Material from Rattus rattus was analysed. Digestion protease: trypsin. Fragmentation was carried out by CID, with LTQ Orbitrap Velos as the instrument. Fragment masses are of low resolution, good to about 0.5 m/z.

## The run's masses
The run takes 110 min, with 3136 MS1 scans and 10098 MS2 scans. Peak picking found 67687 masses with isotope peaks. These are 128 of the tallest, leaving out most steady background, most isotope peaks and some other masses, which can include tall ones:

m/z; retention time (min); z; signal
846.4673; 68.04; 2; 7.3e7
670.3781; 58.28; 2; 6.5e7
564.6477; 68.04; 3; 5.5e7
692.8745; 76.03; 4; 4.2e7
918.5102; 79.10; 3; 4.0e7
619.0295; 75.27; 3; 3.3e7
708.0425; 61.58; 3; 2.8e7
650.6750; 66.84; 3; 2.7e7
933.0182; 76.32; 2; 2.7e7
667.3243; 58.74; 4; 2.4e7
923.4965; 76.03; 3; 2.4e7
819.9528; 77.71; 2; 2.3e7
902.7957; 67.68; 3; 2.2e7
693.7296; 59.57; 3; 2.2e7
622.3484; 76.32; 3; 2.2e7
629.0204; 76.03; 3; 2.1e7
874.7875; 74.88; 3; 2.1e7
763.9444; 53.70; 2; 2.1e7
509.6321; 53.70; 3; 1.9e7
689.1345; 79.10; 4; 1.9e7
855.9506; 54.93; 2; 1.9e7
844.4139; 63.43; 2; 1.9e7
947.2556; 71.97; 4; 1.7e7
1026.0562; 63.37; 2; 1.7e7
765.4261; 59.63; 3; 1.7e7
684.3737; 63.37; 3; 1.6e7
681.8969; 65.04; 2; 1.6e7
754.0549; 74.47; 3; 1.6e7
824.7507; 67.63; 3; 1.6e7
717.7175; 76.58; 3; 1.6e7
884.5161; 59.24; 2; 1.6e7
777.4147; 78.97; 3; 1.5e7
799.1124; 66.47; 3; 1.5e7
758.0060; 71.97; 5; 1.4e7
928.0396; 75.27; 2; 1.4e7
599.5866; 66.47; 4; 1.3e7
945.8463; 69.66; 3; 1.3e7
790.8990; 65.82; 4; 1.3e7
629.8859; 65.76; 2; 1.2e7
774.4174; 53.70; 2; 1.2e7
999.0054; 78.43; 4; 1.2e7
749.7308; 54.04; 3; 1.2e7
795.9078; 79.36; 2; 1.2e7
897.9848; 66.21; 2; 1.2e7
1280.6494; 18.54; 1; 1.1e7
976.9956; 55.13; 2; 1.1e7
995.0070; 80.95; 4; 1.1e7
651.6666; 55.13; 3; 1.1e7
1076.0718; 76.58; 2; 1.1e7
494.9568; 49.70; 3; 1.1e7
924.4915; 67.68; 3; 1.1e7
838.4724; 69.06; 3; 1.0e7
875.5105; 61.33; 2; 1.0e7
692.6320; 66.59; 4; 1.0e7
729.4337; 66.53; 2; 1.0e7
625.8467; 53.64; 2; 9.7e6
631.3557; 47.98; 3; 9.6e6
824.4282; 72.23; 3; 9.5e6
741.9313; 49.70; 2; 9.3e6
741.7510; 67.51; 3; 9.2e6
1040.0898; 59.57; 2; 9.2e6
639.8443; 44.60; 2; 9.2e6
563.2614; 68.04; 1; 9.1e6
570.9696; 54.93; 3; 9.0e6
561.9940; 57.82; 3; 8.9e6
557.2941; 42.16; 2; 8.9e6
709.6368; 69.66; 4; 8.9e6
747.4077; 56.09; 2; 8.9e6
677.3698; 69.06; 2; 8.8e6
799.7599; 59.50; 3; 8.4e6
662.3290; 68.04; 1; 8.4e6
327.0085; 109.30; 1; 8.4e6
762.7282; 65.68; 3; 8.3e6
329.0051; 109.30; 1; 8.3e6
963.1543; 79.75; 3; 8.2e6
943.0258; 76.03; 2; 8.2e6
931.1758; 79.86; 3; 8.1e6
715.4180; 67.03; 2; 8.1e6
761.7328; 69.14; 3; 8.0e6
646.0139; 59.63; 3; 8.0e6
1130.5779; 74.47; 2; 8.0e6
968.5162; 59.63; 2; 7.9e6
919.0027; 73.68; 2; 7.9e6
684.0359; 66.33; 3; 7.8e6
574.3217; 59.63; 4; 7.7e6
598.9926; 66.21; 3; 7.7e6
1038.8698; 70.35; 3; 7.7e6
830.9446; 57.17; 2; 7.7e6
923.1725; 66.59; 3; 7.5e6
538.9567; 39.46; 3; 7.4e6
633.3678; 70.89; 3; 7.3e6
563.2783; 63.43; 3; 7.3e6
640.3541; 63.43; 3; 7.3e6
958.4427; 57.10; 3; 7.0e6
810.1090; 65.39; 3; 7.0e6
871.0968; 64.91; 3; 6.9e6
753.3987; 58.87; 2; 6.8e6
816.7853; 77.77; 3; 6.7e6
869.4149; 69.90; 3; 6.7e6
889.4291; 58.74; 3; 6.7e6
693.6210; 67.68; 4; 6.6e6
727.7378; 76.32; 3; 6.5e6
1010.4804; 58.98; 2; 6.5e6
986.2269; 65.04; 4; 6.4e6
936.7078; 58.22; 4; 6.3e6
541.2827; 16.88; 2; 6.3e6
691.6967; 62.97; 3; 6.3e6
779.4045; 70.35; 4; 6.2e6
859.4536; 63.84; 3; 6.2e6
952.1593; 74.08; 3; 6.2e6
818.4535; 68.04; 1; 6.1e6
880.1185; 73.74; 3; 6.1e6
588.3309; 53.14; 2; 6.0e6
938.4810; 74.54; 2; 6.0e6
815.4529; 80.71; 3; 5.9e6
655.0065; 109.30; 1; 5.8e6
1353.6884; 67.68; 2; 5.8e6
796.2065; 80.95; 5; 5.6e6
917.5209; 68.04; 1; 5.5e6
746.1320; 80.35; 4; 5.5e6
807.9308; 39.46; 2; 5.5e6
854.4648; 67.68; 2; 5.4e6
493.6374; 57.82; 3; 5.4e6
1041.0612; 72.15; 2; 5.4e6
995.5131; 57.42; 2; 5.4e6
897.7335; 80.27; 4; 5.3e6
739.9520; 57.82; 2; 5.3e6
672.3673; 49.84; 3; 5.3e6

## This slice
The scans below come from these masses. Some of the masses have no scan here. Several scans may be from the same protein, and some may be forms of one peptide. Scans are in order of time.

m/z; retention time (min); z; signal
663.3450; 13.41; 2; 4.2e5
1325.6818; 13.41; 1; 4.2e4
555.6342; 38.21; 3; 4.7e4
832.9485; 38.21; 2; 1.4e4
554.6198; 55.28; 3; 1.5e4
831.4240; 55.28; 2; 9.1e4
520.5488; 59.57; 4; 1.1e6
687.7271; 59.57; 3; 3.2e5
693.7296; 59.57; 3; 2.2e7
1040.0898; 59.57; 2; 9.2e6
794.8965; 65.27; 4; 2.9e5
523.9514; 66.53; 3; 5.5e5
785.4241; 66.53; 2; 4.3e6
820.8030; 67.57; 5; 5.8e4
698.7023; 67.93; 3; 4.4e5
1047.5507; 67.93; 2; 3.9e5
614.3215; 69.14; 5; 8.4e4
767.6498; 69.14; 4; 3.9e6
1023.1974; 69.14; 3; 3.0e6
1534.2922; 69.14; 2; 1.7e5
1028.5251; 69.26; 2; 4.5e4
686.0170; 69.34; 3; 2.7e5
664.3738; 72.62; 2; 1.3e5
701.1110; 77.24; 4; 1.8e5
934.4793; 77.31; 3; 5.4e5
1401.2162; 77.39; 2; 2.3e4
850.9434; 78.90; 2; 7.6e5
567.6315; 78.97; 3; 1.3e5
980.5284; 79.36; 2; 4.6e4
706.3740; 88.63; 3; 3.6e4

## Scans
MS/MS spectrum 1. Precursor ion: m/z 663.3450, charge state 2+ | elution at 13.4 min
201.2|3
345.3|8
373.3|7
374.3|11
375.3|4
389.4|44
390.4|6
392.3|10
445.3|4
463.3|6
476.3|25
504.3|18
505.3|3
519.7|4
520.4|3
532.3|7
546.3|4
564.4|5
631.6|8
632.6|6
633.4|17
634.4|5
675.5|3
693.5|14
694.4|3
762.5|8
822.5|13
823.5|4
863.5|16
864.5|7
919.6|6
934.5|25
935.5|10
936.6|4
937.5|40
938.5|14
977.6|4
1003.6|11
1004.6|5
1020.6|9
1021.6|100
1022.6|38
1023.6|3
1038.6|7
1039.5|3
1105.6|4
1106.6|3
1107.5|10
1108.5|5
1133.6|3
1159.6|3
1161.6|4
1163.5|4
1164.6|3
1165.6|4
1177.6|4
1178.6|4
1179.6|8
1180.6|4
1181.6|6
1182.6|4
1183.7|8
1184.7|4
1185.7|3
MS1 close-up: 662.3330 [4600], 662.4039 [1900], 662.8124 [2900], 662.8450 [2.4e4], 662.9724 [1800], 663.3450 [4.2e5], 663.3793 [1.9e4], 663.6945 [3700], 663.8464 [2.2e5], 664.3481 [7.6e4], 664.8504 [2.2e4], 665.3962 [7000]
Candidates, best first:
1. (+304.21)-SATEEDTIR - 0.99
From: LYR motif-containing protein 2 (Lyrm2, B2GV91, Rattus norvegicus)
Interpreted peaks: y3 +TIR 389.4 | y4 +D 504.3 | y5 +E 633.4 | y6 +E 762.5 | y7 +T 863.5 | y8 +A 934.5 | b1 +(+304.21)-S 392.3 | b2 +A 463.3 | b3 +T 564.4 | b4 +E 693.5 | b5 +E 822.5 | b6 +D 937.5 | b7 +T 1038.6 | b2-H2O 445.3 | b4-H2O 675.5 | b6-H2O 919.6 | b7-H2O 1020.6 | b8-H2O 1133.6 | y3 13C 390.4 | y4 13C 505.3 | y5 13C 634.4 | b4 13C 694.4 | b5 13C 823.5 | y7 13C 864.5 | y8 13C 935.5 | b6 13C 938.5 | b7 13C 1039.5

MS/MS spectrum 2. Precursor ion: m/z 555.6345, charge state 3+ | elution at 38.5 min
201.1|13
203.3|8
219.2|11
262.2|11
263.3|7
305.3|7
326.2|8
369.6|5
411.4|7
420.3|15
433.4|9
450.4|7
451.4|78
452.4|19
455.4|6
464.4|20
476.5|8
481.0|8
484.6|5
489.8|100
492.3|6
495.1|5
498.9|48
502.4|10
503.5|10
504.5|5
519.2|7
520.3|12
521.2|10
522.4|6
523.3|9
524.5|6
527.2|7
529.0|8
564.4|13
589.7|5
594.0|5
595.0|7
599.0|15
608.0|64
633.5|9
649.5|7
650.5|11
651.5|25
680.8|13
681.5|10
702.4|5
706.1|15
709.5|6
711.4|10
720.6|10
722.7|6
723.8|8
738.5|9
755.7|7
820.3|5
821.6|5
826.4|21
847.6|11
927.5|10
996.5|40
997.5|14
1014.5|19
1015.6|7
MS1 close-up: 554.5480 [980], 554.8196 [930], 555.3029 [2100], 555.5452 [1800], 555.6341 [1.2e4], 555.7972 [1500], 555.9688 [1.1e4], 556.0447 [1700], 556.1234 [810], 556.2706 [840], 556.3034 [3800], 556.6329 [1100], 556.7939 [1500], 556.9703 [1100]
Candidates, best first:
1. (+304.21)-GADYDTSLSK(+304.21) - 0.99
From: E1A-binding protein p400 (Ep400, A0A0G2JU09, Rattus norvegicus)
Interpreted peaks: y1 +K(+304.21) 451.4 | y3 +LS 651.5 | y3²⁺ 326.2 | y4 +S 738.5 | y5²⁺ +T 420.3 | b4 711.4 | b5 +D 826.4 | b6 +T 927.5 | b6²⁺ 464.4 | b7 +S 1014.5 | b8²⁺ +L 564.4 | b9²⁺ +S 608.0 | y3-H2O 633.5 | y5-H2O 821.6 | y5-H2O²⁺ 411.4 | b6-H2O²⁺ 455.4 | b7-H2O 996.5 | b7-H2O²⁺ 498.9 | b9-H2O²⁺ 599.0 | b2 or y1-H2O 433.4 | y1 13C 452.4 | b7-H2O 13C 997.5 | b7 13C 1015.6

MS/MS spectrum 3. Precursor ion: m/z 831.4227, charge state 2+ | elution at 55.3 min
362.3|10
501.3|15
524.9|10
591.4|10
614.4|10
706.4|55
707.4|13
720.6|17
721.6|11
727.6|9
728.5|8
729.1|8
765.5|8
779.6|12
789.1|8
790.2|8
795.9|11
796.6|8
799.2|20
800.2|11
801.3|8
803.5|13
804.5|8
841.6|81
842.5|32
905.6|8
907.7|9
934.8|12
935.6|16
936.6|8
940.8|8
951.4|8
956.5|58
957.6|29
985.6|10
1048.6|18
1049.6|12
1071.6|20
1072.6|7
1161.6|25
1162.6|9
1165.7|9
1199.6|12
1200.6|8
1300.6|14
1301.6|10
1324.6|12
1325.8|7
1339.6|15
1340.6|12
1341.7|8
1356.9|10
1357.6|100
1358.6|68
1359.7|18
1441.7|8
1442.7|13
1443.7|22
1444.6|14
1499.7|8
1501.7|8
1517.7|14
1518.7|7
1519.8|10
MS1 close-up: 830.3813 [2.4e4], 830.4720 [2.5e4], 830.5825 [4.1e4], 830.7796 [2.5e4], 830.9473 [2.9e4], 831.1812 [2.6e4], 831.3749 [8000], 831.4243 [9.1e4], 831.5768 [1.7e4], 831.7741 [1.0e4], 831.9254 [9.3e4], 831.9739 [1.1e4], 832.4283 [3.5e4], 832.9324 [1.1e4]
Candidates, best first:
1. (+304.21)-GTQDDNLLYYR - 0.99
From: Laminin subunit alpha-5 (Lama5, F1MAN8, Rattus norvegicus)
Interpreted peaks: y3 +YYR 501.3 | y4 +L 614.4 | y5 +L 727.6 | y6 +N 841.6 | y7 +D 956.5 | y8 +D 1071.6 | y9 +Q 1199.6 | y10 +T 1300.6 | b1 +(+304.21)-G 362.3 | b3 +TQ 591.4 | b4 +D 706.4 | b6 +DN 935.6 | b7 +L 1048.6 | b8 +L 1161.6 | b9 +Y 1324.6 | b5-H2O 803.5 | b4 13C 707.4 | b5-H2O 13C 804.5 | y6 13C 842.5 | b6 13C 936.6 | y7 13C 957.6 | b7 13C 1049.6 | y8 13C 1072.6 | b8 13C 1162.6 | y9 13C 1200.6 | y10 13C 1301.6 | b9 13C 1325.8

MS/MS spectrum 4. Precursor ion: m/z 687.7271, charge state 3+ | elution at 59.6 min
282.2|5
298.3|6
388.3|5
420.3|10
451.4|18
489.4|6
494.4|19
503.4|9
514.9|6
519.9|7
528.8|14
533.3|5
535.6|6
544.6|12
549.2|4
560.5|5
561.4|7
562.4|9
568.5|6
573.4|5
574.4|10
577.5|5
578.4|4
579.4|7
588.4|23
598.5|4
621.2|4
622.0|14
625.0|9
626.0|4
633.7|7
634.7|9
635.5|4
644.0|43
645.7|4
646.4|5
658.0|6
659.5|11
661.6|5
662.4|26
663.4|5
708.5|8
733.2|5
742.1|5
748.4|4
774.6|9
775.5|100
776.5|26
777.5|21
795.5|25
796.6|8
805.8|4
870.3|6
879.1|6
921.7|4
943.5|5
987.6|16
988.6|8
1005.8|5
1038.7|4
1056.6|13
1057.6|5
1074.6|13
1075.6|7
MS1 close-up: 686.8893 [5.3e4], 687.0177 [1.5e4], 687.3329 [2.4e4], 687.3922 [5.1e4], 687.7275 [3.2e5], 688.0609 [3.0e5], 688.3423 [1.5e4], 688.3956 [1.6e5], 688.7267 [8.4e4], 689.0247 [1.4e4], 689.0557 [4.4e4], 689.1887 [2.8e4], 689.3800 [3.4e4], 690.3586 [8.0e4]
Candidates, best first:
1. (+304.21)-DEILPTT(-18.01)PISEQK(+304.21) - 0.60
2. (+304.21)-DEILPT(-18.01)TPISEQK(+304.21) - 0.20
3. something unlisted - 0.20
The peaks do not settle the modification site.
From: Small ribosomal subunit protein uS3 (Rps3, P62909, Rattus norvegicus)
Interpreted peaks, taking the likeliest candidate: y1 +K(+304.21) 451.4 | y2 +Q 579.4 | y3 +E 708.5 | y4 +S 795.5 | y6 +PI 1005.8 | y6²⁺ 503.4 | y9²⁺ +PTT(-18.01) 644.0 | b1 +(+304.21)-D 420.3 | b2 +E 549.2 | b3 +I 662.4 | b4 +L 775.5 | b7 +PTT(-18.01) 1056.6 | b7²⁺ 528.8 | b8²⁺ +P 577.5 | b11²⁺ +ISE 742.1 | y2-NH3 562.4 | y6-H2O 987.6 | y6-H2O²⁺ 494.4 | b9-H2O²⁺ 625.0 | b3 13C 663.4 | b4 13C 776.5 | y4 13C 796.6 | b7 13C 1057.6

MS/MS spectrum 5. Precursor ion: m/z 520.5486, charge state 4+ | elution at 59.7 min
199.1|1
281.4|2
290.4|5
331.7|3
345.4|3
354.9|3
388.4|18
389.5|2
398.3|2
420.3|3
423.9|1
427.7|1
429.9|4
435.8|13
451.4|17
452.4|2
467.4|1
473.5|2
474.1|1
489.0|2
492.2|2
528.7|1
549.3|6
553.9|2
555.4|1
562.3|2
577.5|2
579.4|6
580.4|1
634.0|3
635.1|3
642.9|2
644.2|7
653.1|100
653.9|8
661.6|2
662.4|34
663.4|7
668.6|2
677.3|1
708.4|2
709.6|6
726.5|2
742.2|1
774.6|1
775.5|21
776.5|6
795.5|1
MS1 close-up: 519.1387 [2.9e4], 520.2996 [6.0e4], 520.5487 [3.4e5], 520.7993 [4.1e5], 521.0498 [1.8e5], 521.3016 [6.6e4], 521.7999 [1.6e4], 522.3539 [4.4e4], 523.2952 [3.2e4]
Candidates, best first:
1. (+304.21)-DEILPTTPISEQK(+304.21) - 0.99
From: Small ribosomal subunit protein uS3 (Rps3, P62909, Rattus norvegicus)
Interpreted peaks: y1 +K(+304.21) 451.4 | y2 +Q 579.4 | y2²⁺ 290.4 | y3²⁺ +E 354.9 | y9²⁺ 653.1 | y10²⁺ +L 709.6 | b1 +(+304.21)-D 420.3 | b2 +E 549.3 | b3 +I 662.4 | b4 +L 775.5 | b4²⁺ 388.4 | b9-H2O²⁺ 634.0 | y1 13C 452.4 | y2 13C 580.4 | b3 13C 663.4 | b4 13C 776.5

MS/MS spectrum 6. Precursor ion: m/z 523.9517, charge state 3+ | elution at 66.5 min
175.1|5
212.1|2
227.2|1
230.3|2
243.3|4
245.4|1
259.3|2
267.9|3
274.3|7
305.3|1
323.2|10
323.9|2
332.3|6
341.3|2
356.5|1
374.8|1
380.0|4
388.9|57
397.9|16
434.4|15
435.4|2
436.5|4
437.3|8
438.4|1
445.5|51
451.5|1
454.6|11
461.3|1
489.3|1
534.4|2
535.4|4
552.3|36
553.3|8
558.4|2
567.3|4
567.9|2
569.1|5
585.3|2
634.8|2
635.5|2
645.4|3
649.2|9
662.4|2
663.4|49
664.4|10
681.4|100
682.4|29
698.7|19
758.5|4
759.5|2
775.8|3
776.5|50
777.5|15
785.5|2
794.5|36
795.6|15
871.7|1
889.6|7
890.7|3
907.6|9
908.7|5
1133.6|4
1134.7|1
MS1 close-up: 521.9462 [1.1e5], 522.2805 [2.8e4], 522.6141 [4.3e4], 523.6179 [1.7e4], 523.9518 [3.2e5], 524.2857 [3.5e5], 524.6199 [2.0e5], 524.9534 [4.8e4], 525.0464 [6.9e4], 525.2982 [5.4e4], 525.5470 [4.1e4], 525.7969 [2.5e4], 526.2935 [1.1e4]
Candidates, best first:
1. (+304.21)-ETQLLEDYVR - 0.99
From: Endoplasmic reticulum mannosyl-oligosaccharide 1,2-alpha-mannosidase (Man1b1, B2GUY0, Rattus norvegicus)
Interpreted peaks: y1 +R 175.1 | y2 +V 274.3 | y3 +Y 437.3 | y4 +D 552.3 | y5 +E 681.4 | y5²⁺ 341.3 | y6 +L 794.5 | y6²⁺ 397.9 | y7 +L 907.6 | y7²⁺ 454.6 | y9²⁺ +TQ 569.1 | b1 +(+304.21)-E 434.4 | b3 +TQ 663.4 | b4 +L 776.5 | b5 +L 889.6 | b5²⁺ 445.5 | b7 +ED 1133.6 | b7²⁺ 567.3 | b8²⁺ +Y 649.2 | b9²⁺ +V 698.7 | b3-H2O 645.4 | b4-H2O 758.5 | b5-H2O²⁺ 436.5 | b7-H2O²⁺ 558.4 | b4²⁺ or y6-H2O²⁺ 388.9 | b1 13C 435.4 | y3 13C 438.4 | y4 13C 553.3 | b3 13C 664.4 | y5 13C 682.4 | b4 13C 777.5 | y6 13C 795.6 | b5 13C 890.7 | y7 13C 908.7 | b7 13C 1134.7

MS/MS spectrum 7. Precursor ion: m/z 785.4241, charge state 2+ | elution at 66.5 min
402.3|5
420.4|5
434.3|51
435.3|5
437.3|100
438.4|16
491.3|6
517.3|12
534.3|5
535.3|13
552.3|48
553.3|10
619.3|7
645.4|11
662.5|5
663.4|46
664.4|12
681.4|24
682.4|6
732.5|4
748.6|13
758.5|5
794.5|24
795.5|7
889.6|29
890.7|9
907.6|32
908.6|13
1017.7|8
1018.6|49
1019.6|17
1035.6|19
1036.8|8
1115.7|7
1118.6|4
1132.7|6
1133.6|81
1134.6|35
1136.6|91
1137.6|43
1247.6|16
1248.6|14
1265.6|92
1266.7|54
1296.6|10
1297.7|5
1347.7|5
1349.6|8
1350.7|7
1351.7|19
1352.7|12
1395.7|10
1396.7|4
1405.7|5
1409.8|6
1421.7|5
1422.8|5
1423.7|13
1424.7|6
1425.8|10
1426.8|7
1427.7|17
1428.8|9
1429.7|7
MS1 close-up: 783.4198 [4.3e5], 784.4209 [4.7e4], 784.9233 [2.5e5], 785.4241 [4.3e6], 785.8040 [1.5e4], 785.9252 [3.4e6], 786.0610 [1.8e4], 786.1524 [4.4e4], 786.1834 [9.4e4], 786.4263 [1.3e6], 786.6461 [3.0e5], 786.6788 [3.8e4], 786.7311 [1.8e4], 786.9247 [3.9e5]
The same neutral mass as scan 6, in a different charge state and at about the same time. The peaks in common include scan 6's b3, b5, b7, y3, y4, y5, y6 and y7.
Candidates, best first:
1. (+304.21)-ETQLLEDYVR - 0.99
From: Endoplasmic reticulum mannosyl-oligosaccharide 1,2-alpha-mannosidase (Man1b1, B2GUY0, Rattus norvegicus)
Interpreted peaks: y3 +YVR 437.3 | y4 +D 552.3 | y5 +E 681.4 | y6 +L 794.5 | y7 +L 907.6 | y8 +Q 1035.6 | y9 +T 1136.6 | b1 +(+304.21)-E 434.3 | b3 +TQ 663.4 | b5 +LL 889.6 | b6 +E 1018.6 | b7 +D 1133.6 | b8 +Y 1296.6 | b9 +V 1395.7 | y3-NH3 420.4 | y4-H2O 534.3 | y8-H2O 1017.7 | y9-H2O 1118.6 | b2-H2O 517.3 | b3-H2O 645.4 | b4-H2O 758.5 | b7-H2O 1115.7 | a4 748.6 | b2 or y4-NH3 535.3 | b1 13C 435.3 | y3 13C 438.4 | y4 13C 553.3 | y5 13C 682.4 | y6 13C 795.5 | b5 13C 890.7 | y7 13C 908.6 | b6 13C 1019.6 | y8 13C 1036.8 | b7 13C 1134.6 | y9 13C 1137.6 | b8 13C 1297.7 | b9 13C 1396.7

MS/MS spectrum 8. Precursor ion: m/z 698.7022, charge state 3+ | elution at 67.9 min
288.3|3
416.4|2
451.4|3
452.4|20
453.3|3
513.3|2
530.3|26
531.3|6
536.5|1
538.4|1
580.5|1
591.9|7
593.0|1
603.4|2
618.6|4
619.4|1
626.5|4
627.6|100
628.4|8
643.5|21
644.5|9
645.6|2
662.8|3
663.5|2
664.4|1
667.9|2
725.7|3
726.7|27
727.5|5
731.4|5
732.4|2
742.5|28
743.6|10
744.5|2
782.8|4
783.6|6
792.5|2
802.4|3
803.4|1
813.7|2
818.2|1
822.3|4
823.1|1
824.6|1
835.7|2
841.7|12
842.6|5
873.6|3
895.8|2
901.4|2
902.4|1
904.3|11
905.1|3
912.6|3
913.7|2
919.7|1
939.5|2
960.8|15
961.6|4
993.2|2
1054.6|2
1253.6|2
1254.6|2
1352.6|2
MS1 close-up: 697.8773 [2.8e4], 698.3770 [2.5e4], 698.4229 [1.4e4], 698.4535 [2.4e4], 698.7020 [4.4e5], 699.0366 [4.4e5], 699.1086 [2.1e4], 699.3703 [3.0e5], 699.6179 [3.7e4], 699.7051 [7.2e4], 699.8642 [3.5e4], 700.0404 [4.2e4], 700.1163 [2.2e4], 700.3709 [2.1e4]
Candidates, best first:
1. (+304.21)-M(+15.99)PDQFDQAVVLNQLR - 0.99
From: Unconventional myosin-X (Myo10, D3ZJP6, Rattus norvegicus)
Interpreted peaks: y2 +LR 288.3 | y3 +Q 416.4 | y4 +N 530.3 | y5 +L 643.5 | y6 +V 742.5 | y7 +V 841.7 | y8 +A 912.6 | y14²⁺ 822.3 | b1 +(+304.21)-M(+15.99) 452.4 | b4 +PDQ 792.5 | b5 +F 939.5 | b6 +D 1054.6 | b7²⁺ +Q 591.9 | b8 +A 1253.6 | b8²⁺ 627.6 | b10²⁺ +VV 726.7 | b13²⁺ +LNQ 904.3 | b14²⁺ +L 960.8 | b1 13C 453.3 | y5 13C 644.5 | y6 13C 743.6 | y7 13C 842.6 | y8 13C 913.7 | b8 13C 1254.6

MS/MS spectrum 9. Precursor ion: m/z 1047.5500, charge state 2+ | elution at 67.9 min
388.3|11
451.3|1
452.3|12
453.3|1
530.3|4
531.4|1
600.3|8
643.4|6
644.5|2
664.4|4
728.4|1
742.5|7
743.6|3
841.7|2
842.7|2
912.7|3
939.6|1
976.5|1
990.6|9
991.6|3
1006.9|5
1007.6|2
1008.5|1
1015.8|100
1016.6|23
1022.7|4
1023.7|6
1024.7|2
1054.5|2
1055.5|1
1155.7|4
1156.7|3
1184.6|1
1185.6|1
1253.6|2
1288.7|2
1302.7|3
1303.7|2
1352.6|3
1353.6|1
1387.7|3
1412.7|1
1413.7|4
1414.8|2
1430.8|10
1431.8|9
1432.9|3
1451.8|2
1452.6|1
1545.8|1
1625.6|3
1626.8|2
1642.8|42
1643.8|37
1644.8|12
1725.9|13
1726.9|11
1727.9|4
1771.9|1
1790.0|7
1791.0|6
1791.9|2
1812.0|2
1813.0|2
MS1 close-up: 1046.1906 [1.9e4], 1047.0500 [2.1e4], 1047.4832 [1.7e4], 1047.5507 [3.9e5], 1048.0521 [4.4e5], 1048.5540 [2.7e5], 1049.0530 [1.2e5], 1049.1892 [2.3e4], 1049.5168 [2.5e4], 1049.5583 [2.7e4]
The same neutral mass as scan 8, in a different charge state and at about the same time. The peaks in common include scan 8's b1, b6, b8, y4, y5, y6, y7 and y8.
Candidates, best first:
1. (+304.21)-M(+15.99)PDQFDQAVVLNQLR - 0.99
From: Unconventional myosin-X (Myo10, D3ZJP6, Rattus norvegicus)
Interpreted peaks: y4 530.3 | y5 +L 643.4 | y6 +V 742.5 | y7 +V 841.7 | y8 +A 912.7 | y10 +DQ 1155.7 | y11 +F 1302.7 | y12 +Q 1430.8 | y14 +PD 1642.8 | b1 +(+304.21)-M(+15.99) 452.3 | b3 +PD 664.4 | b6 +QFD 1054.5 | b8 +QA 1253.6 | b9 +V 1352.6 | b10 +V 1451.8 | y9-H2O 1022.7 | y9-NH3 1023.7 | y12-NH3 1413.7 | b13-NH3 1790.0 | b1 13C 453.3 | y5 13C 644.5 | y6 13C 743.6 | y9-NH3 13C 1024.7 | b6 13C 1055.5 | y10 13C 1156.7 | y11 13C 1303.7 | b9 13C 1353.6 | y12-NH3 13C 1414.8 | y12 13C 1431.8 | b10 13C 1452.6 | y14 13C 1643.8 | b13-NH3 13C 1791.0

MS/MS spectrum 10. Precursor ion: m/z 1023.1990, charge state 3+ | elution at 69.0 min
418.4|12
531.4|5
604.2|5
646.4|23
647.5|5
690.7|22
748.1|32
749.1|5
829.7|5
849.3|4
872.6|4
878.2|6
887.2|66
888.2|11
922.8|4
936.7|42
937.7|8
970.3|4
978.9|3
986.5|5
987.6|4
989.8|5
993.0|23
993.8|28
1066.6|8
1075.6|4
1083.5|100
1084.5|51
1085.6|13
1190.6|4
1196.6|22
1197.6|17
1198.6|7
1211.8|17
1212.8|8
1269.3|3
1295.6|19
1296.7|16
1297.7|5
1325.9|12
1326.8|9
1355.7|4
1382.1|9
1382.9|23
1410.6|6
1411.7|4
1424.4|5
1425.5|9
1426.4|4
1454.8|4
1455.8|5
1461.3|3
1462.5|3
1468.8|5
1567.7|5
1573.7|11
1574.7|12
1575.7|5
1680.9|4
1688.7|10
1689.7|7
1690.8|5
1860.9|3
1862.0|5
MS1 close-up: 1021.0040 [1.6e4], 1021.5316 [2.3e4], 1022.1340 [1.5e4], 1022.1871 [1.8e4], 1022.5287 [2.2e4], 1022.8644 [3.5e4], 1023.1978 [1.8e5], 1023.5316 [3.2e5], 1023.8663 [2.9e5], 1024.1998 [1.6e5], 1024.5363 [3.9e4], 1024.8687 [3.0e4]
Candidates, best first:
1. (+304.21)-IIDK(+304.21)EGDDYDVLPNSNFYVSR - 0.99
From: Structural maintenance of chromosomes protein (Smc4, A0A8I5ZMN6, Rattus norvegicus)
Interpreted peaks: y9 1083.5 | y10 +L 1196.6 | y11 +V 1295.6 | y12 +D 1410.6 | y13 +Y 1573.7 | y14 +D 1688.7 | y16 +GD 1860.9 | y18²⁺ +K(+304.21)E 1211.8 | y19²⁺ +D 1269.3 | y20²⁺ +I 1325.9 | b1 +(+304.21)-I 418.4 | b2 +I 531.4 | b3 +D 646.4 | b7²⁺ 690.7 | b8²⁺ +D 748.1 | b9²⁺ +Y 829.7 | b10²⁺ +D 887.2 | b11²⁺ +V 936.7 | b12²⁺ +L 993.0 | b3 13C 647.5 | y9 13C 1084.5 | y10 13C 1197.6 | y11 13C 1296.7 | y12 13C 1411.7 | y13 13C 1574.7 | y14 13C 1689.7 | y16 13C 1862.0

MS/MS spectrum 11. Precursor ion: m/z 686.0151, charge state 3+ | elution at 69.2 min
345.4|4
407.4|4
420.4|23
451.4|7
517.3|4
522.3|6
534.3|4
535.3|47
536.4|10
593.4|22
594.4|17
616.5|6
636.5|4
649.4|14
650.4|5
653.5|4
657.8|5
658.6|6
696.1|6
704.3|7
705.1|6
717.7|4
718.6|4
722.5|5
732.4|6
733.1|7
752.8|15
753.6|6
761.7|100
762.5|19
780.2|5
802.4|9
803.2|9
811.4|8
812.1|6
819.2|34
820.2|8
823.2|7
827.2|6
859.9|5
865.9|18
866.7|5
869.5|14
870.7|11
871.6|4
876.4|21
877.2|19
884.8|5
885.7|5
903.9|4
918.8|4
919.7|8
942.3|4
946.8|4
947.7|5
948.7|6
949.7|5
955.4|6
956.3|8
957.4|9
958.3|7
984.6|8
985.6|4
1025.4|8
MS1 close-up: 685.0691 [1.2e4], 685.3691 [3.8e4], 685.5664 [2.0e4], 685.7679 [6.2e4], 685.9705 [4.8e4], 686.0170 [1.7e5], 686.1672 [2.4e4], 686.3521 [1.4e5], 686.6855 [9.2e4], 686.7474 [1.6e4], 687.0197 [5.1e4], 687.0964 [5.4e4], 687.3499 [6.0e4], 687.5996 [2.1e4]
Candidates, best first:
1. (+304.21)-DDNPGLRDFEASFIR - 0.99
From: RNA 3'-terminal phosphate cyclase-like protein (Rcl1, A6I0V4, Rattus norvegicus)
Interpreted peaks: y4 522.3 | y5 +A 593.4 | y6 +E 722.5 | y7 +F 869.5 | y8 +D 984.6 | y13²⁺ 761.7 | y14²⁺ +D 819.2 | b1 +(+304.21)-D 420.4 | b2 +D 535.3 | b3 +N 649.4 | b2-H2O 517.3 | b2 13C 536.4 | b3 13C 650.4 | y8 13C 985.6

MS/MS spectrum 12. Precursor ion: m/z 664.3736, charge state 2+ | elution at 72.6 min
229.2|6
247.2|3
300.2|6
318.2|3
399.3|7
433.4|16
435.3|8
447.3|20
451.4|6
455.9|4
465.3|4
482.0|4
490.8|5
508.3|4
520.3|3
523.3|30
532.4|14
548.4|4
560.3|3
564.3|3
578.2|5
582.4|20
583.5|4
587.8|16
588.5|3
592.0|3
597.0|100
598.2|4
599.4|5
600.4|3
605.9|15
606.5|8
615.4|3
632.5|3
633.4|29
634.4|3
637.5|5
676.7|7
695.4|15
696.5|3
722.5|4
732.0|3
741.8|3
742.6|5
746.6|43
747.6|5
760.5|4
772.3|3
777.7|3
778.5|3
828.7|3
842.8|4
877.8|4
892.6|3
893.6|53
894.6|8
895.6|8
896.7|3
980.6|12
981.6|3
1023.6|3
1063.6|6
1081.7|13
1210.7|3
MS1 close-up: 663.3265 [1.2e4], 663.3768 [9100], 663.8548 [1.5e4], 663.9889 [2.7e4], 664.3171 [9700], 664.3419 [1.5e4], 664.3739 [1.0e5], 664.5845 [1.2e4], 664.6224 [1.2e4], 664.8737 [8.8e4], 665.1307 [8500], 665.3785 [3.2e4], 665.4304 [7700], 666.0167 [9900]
Candidates, best first:
1. (+304.21)-QSILFSTEV - 0.99
From: Breakpoint cluster region protein (Bcr, F1LXF1, Rattus norvegicus)
Interpreted peaks: y2 +EV 247.2 | y4 +ST 435.3 | y5 +F 582.4 | y6 +L 695.4 | y8 +SI 895.6 | b1 +(+304.21)-Q 433.4 | b2 +S 520.3 | b3 +I 633.4 | b4 +L 746.6 | b5 +F 893.6 | b6 +S 980.6 | b7 +T 1081.7 | b8 +E 1210.7 | y2-H2O 229.2 | y5-H2O 564.3 | b3-H2O 615.4 | b7-H2O 1063.6 | y5 13C 583.5 | b3 13C 634.4 | y6 13C 696.5 | b4 13C 747.6 | b5 13C 894.6 | y8 13C 896.7 | b6 13C 981.6

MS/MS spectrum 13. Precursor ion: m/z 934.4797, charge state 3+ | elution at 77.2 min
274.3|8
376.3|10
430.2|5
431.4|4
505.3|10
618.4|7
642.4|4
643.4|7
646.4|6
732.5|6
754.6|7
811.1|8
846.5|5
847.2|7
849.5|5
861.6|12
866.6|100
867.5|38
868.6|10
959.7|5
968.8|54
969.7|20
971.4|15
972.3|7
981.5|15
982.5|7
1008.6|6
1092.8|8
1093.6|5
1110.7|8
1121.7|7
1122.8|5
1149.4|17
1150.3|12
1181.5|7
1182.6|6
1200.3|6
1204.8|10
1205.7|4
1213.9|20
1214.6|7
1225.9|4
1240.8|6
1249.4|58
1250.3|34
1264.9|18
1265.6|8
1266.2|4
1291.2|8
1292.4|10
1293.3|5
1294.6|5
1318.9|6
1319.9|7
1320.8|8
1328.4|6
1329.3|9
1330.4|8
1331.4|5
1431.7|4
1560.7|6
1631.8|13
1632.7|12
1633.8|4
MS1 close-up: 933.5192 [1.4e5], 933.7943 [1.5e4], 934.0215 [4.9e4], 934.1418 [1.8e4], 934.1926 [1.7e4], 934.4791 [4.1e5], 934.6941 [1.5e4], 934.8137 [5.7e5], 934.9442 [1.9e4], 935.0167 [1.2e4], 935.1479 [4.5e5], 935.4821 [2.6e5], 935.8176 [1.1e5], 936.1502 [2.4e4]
Candidates, best first:
1. (+304.21)-AELNEFLTRELAEDGYSGVEVR - 0.99
From: Small ribosomal subunit protein uS3 (Rps3, P62909, Rattus norvegicus)
Interpreted peaks: y2 +VR 274.3 | y6 646.4 | y8 +GY 866.6 | y9 +D 981.5 | y10 +E 1110.7 | y11 +A 1181.5 | y12 +L 1294.6 | y17²⁺ 971.4 | y19²⁺ +NE 1092.8 | y20²⁺ +L 1149.4 | y21²⁺ +E 1213.9 | b1 +(+304.21)-A 376.3 | b2 +E 505.3 | b3 +L 618.4 | b4 +N 732.5 | b5 +E 861.6 | b6 +F 1008.6 | b7 +L 1121.7 | b10²⁺ +TRE 754.6 | b11²⁺ +L 811.1 | b12²⁺ +A 846.5 | b14²⁺ +ED 968.8 | b19²⁺ 1200.3 | b20²⁺ +E 1264.9 | y8-NH3 849.5 | b14-H2O²⁺ 959.7 | b8-H2O or y21-H2O²⁺ 1204.8 | y8 13C 867.5 | y9 13C 982.5 | b7 13C 1122.8 | y11 13C 1182.6

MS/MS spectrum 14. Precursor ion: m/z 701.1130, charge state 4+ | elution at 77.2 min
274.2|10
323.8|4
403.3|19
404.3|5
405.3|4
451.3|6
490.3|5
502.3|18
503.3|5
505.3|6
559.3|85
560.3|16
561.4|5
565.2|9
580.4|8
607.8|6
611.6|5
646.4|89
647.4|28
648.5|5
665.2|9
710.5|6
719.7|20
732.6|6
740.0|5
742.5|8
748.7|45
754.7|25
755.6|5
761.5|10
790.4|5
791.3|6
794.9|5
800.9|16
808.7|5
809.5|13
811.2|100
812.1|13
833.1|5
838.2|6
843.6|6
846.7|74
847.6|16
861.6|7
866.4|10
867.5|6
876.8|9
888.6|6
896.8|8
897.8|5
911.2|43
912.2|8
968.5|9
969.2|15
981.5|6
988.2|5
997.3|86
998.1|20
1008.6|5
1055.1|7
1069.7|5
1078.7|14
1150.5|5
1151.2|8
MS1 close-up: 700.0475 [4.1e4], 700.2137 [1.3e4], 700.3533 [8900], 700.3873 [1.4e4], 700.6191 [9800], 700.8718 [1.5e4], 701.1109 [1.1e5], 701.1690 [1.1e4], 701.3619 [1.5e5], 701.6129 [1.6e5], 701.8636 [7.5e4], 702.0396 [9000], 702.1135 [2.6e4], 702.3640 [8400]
Same neutral mass as scan 13, in a different charge state and at about the same time. Recurring here: scan 13's b10²⁺, b11²⁺, b12²⁺, b14²⁺, y2, y6, y8 and y9.
Candidates, best first:
1. (+304.21)-AELNEFLTRELAEDGYSGVEVR - 0.99
From: Small ribosomal subunit protein uS3 (Rps3, P62909, Rattus norvegicus)
Interpreted peaks: y2 +VR 274.2 | y3 +E 403.3 | y4 +V 502.3 | y5 +G 559.3 | y6 +S 646.4 | y6²⁺ 323.8 | y7 +Y 809.5 | y8 +G 866.4 | y9 +D 981.5 | y14²⁺ 790.4 | b2 +(+304.21)-AE 505.3 | b5 +LNE 861.6 | b6 +F 1008.6 | b10²⁺ 754.7 | b11²⁺ +L 811.2 | b12²⁺ +A 846.7 | b13²⁺ +E 911.2 | b14²⁺ +D 968.5 | b15²⁺ +G 997.3 | b16²⁺ +Y 1078.7 | y3 13C 404.3 | y4 13C 503.3 | y5 13C 560.3 | y6 13C 647.4 | y8 13C 867.5

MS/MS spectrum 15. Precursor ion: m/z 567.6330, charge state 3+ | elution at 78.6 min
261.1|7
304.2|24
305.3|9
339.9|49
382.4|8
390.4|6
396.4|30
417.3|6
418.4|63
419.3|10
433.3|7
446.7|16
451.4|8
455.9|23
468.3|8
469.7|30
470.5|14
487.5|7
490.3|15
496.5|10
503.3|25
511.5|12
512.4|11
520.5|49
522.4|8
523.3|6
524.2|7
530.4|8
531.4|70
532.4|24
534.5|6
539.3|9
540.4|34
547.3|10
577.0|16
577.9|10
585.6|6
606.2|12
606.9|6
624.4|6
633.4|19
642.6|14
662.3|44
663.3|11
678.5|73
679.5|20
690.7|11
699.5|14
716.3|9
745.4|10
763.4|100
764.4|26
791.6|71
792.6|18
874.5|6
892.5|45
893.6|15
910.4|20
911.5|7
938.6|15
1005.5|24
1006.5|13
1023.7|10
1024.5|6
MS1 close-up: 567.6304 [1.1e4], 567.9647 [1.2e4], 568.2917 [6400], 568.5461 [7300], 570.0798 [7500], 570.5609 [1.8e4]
Candidates, best first:
1. (+304.21)-IIM(+15.99)LFTDGGEER - 0.99
From: Voltage-dependent calcium channel subunit alpha-2/delta-1 (Cacna2d1, P54290, Rattus norvegicus)
Interpreted peaks: y2 +ER 304.2 | y3 +E 433.3 | y4 +G 490.3 | y5 +G 547.3 | y6 +D 662.3 | y7 +T 763.4 | y7²⁺ 382.4 | y8 +F 910.4 | y8²⁺ 455.9 | y9 +L 1023.7 | y11²⁺ +IM(+15.99) 642.6 | b1 +(+304.21)-I 418.4 | b2 +I 531.4 | b3 +M(+15.99) 678.5 | b3²⁺ 339.9 | b4 +L 791.6 | b4²⁺ 396.4 | b5 +F 938.6 | b6²⁺ +T 520.5 | b10²⁺ 699.5 | y7-H2O 745.4 | y9-H2O 1005.5 | y10-H2O²⁺ 577.0 | b6-H2O²⁺ 511.5 | b10-H2O²⁺ 690.7 | a1 390.4 | b1 13C 419.3 | b2 13C 532.4 | y6 13C 663.3 | b3 13C 679.5 | y7 13C 764.4 | b4 13C 792.6 | y8 13C 911.5 | y9-H2O 13C 1006.5 | y9 13C 1024.5

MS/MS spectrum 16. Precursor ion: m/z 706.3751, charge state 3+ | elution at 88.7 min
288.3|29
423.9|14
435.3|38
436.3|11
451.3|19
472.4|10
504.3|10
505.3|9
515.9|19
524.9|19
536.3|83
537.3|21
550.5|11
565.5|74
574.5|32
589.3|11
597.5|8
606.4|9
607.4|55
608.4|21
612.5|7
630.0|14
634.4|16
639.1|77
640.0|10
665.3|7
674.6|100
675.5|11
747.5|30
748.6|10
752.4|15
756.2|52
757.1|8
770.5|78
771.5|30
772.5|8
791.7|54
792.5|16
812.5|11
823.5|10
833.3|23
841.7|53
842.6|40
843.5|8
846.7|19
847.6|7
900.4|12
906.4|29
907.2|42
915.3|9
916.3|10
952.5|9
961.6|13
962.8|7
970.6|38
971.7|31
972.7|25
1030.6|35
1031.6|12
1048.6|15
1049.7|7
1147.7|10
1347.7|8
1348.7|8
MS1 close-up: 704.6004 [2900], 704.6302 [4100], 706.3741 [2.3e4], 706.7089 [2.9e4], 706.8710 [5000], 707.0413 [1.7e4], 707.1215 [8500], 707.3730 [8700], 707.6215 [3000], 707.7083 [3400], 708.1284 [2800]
Candidates, best first:
1. (+304.21)-TVEIVDSVEAYATM(+15.99)LR - 0.99
From: Phosphoglucomutase-1 (Pgm1, P38652, Rattus norvegicus)
Interpreted peaks: y2 +LR 288.3 | y3 +M(+15.99) 435.3 | y4 +T 536.3 | y5 +A 607.4 | y6 +Y 770.5 | y8 +EA 970.6 | b3 +(+304.21)-TVE 634.4 | b5 +IV 846.7 | b5²⁺ 423.9 | b6 +D 961.6 | b7 +S 1048.6 | b8 +V 1147.7 | b8²⁺ 574.5 | b9²⁺ +E 639.1 | b10 +A 1347.7 | b10²⁺ 674.6 | b11²⁺ +Y 756.2 | b12²⁺ +A 791.7 | y5-H2O 589.3 | y6-H2O 752.4 | y7-H2O 823.5 | y8-H2O 952.5 | b7-H2O 1030.6 | b8-H2O²⁺ 565.5 | b9-H2O²⁺ 630.0 | b10-H2O²⁺ 665.3 | a3 606.4 | b13²⁺ or y7 841.7 | y3 13C 436.3 | y4 13C 537.3 | y5 13C 608.4 | y6 13C 771.5 | b6 13C 962.8 | b7-H2O 13C 1031.6 | b7 13C 1049.7 | b10 13C 1348.7

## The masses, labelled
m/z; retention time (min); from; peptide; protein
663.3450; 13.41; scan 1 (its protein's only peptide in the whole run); (+304.21)-SATEEDTIR; Lyrm2 (rests on one peptide)
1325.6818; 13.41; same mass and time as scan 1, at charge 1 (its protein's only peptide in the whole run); (+304.21)-SATEEDTIR; Lyrm2 (rests on one peptide)
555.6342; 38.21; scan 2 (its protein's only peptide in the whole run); (+304.21)-GADYDTSLSK(+304.21); Ep400 (rests on one peptide)
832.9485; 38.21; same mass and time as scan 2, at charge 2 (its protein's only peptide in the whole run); (+304.21)-GADYDTSLSK(+304.21); Ep400 (rests on one peptide)
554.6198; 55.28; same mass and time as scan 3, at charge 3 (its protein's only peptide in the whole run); (+304.21)-GTQDDNLLYYR; Lama5 (rests on one peptide)
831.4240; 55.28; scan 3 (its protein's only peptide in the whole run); (+304.21)-GTQDDNLLYYR; Lama5 (rests on one peptide)
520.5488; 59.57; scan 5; (+304.21)-DEILPTTPISEQK(+304.21); Rps3
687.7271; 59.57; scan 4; (+304.21)-DEILPTT(-18.01)PISEQK(+304.21) (site uncertain); Rps3
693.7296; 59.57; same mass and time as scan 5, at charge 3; (+304.21)-DEILPTTPISEQK(+304.21); Rps3
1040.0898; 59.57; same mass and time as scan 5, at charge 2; (+304.21)-DEILPTTPISEQK(+304.21); Rps3
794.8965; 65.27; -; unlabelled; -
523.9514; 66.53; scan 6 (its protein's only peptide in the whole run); (+304.21)-ETQLLEDYVR; Man1b1 (rests on one peptide)
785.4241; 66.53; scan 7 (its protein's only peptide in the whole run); (+304.21)-ETQLLEDYVR; Man1b1 (rests on one peptide)
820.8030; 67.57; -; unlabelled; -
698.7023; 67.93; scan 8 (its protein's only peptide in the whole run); (+304.21)-M(+15.99)PDQFDQAVVLNQLR; Myo10 (rests on one peptide)
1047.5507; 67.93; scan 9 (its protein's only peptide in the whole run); (+304.21)-M(+15.99)PDQFDQAVVLNQLR; Myo10 (rests on one peptide)
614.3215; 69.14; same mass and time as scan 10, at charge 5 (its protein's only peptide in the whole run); (+304.21)-IIDK(+304.21)EGDDYDVLPNSNFYVSR; Smc4 (rests on one peptide)
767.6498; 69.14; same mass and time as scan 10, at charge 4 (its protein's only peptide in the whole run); (+304.21)-IIDK(+304.21)EGDDYDVLPNSNFYVSR; Smc4 (rests on one peptide)
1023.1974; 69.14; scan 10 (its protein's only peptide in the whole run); (+304.21)-IIDK(+304.21)EGDDYDVLPNSNFYVSR; Smc4 (rests on one peptide)
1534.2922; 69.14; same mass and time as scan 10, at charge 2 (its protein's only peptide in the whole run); (+304.21)-IIDK(+304.21)EGDDYDVLPNSNFYVSR; Smc4 (rests on one peptide)
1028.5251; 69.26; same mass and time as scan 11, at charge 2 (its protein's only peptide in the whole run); (+304.21)-DDNPGLRDFEASFIR; Rcl1 (rests on one peptide)
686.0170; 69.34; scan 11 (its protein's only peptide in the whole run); (+304.21)-DDNPGLRDFEASFIR; Rcl1 (rests on one peptide)
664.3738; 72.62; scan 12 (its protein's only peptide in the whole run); (+304.21)-QSILFSTEV; Bcr (rests on one peptide)
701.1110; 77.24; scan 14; (+304.21)-AELNEFLTRELAEDGYSGVEVR; Rps3
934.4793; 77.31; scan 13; (+304.21)-AELNEFLTRELAEDGYSGVEVR; Rps3
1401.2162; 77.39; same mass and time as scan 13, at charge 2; (+304.21)-AELNEFLTRELAEDGYSGVEVR; Rps3
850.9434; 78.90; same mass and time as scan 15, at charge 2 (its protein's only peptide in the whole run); (+304.21)-IIM(+15.99)LFTDGGEER; Cacna2d1 (rests on one peptide)
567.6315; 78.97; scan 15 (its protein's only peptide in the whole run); (+304.21)-IIM(+15.99)LFTDGGEER; Cacna2d1 (rests on one peptide)
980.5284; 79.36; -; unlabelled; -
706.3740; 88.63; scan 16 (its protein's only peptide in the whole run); (+304.21)-TVEIVDSVEAYATM(+15.99)LR; Pgm1 (rests on one peptide)

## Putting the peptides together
- Scans 4, 5, 13 and 14: 2 peptides of Small ribosomal subunit protein uS3 (Rps3, P62909, Rattus norvegicus). These scans cover residues 19-40 and 215-227 of its 243 residues.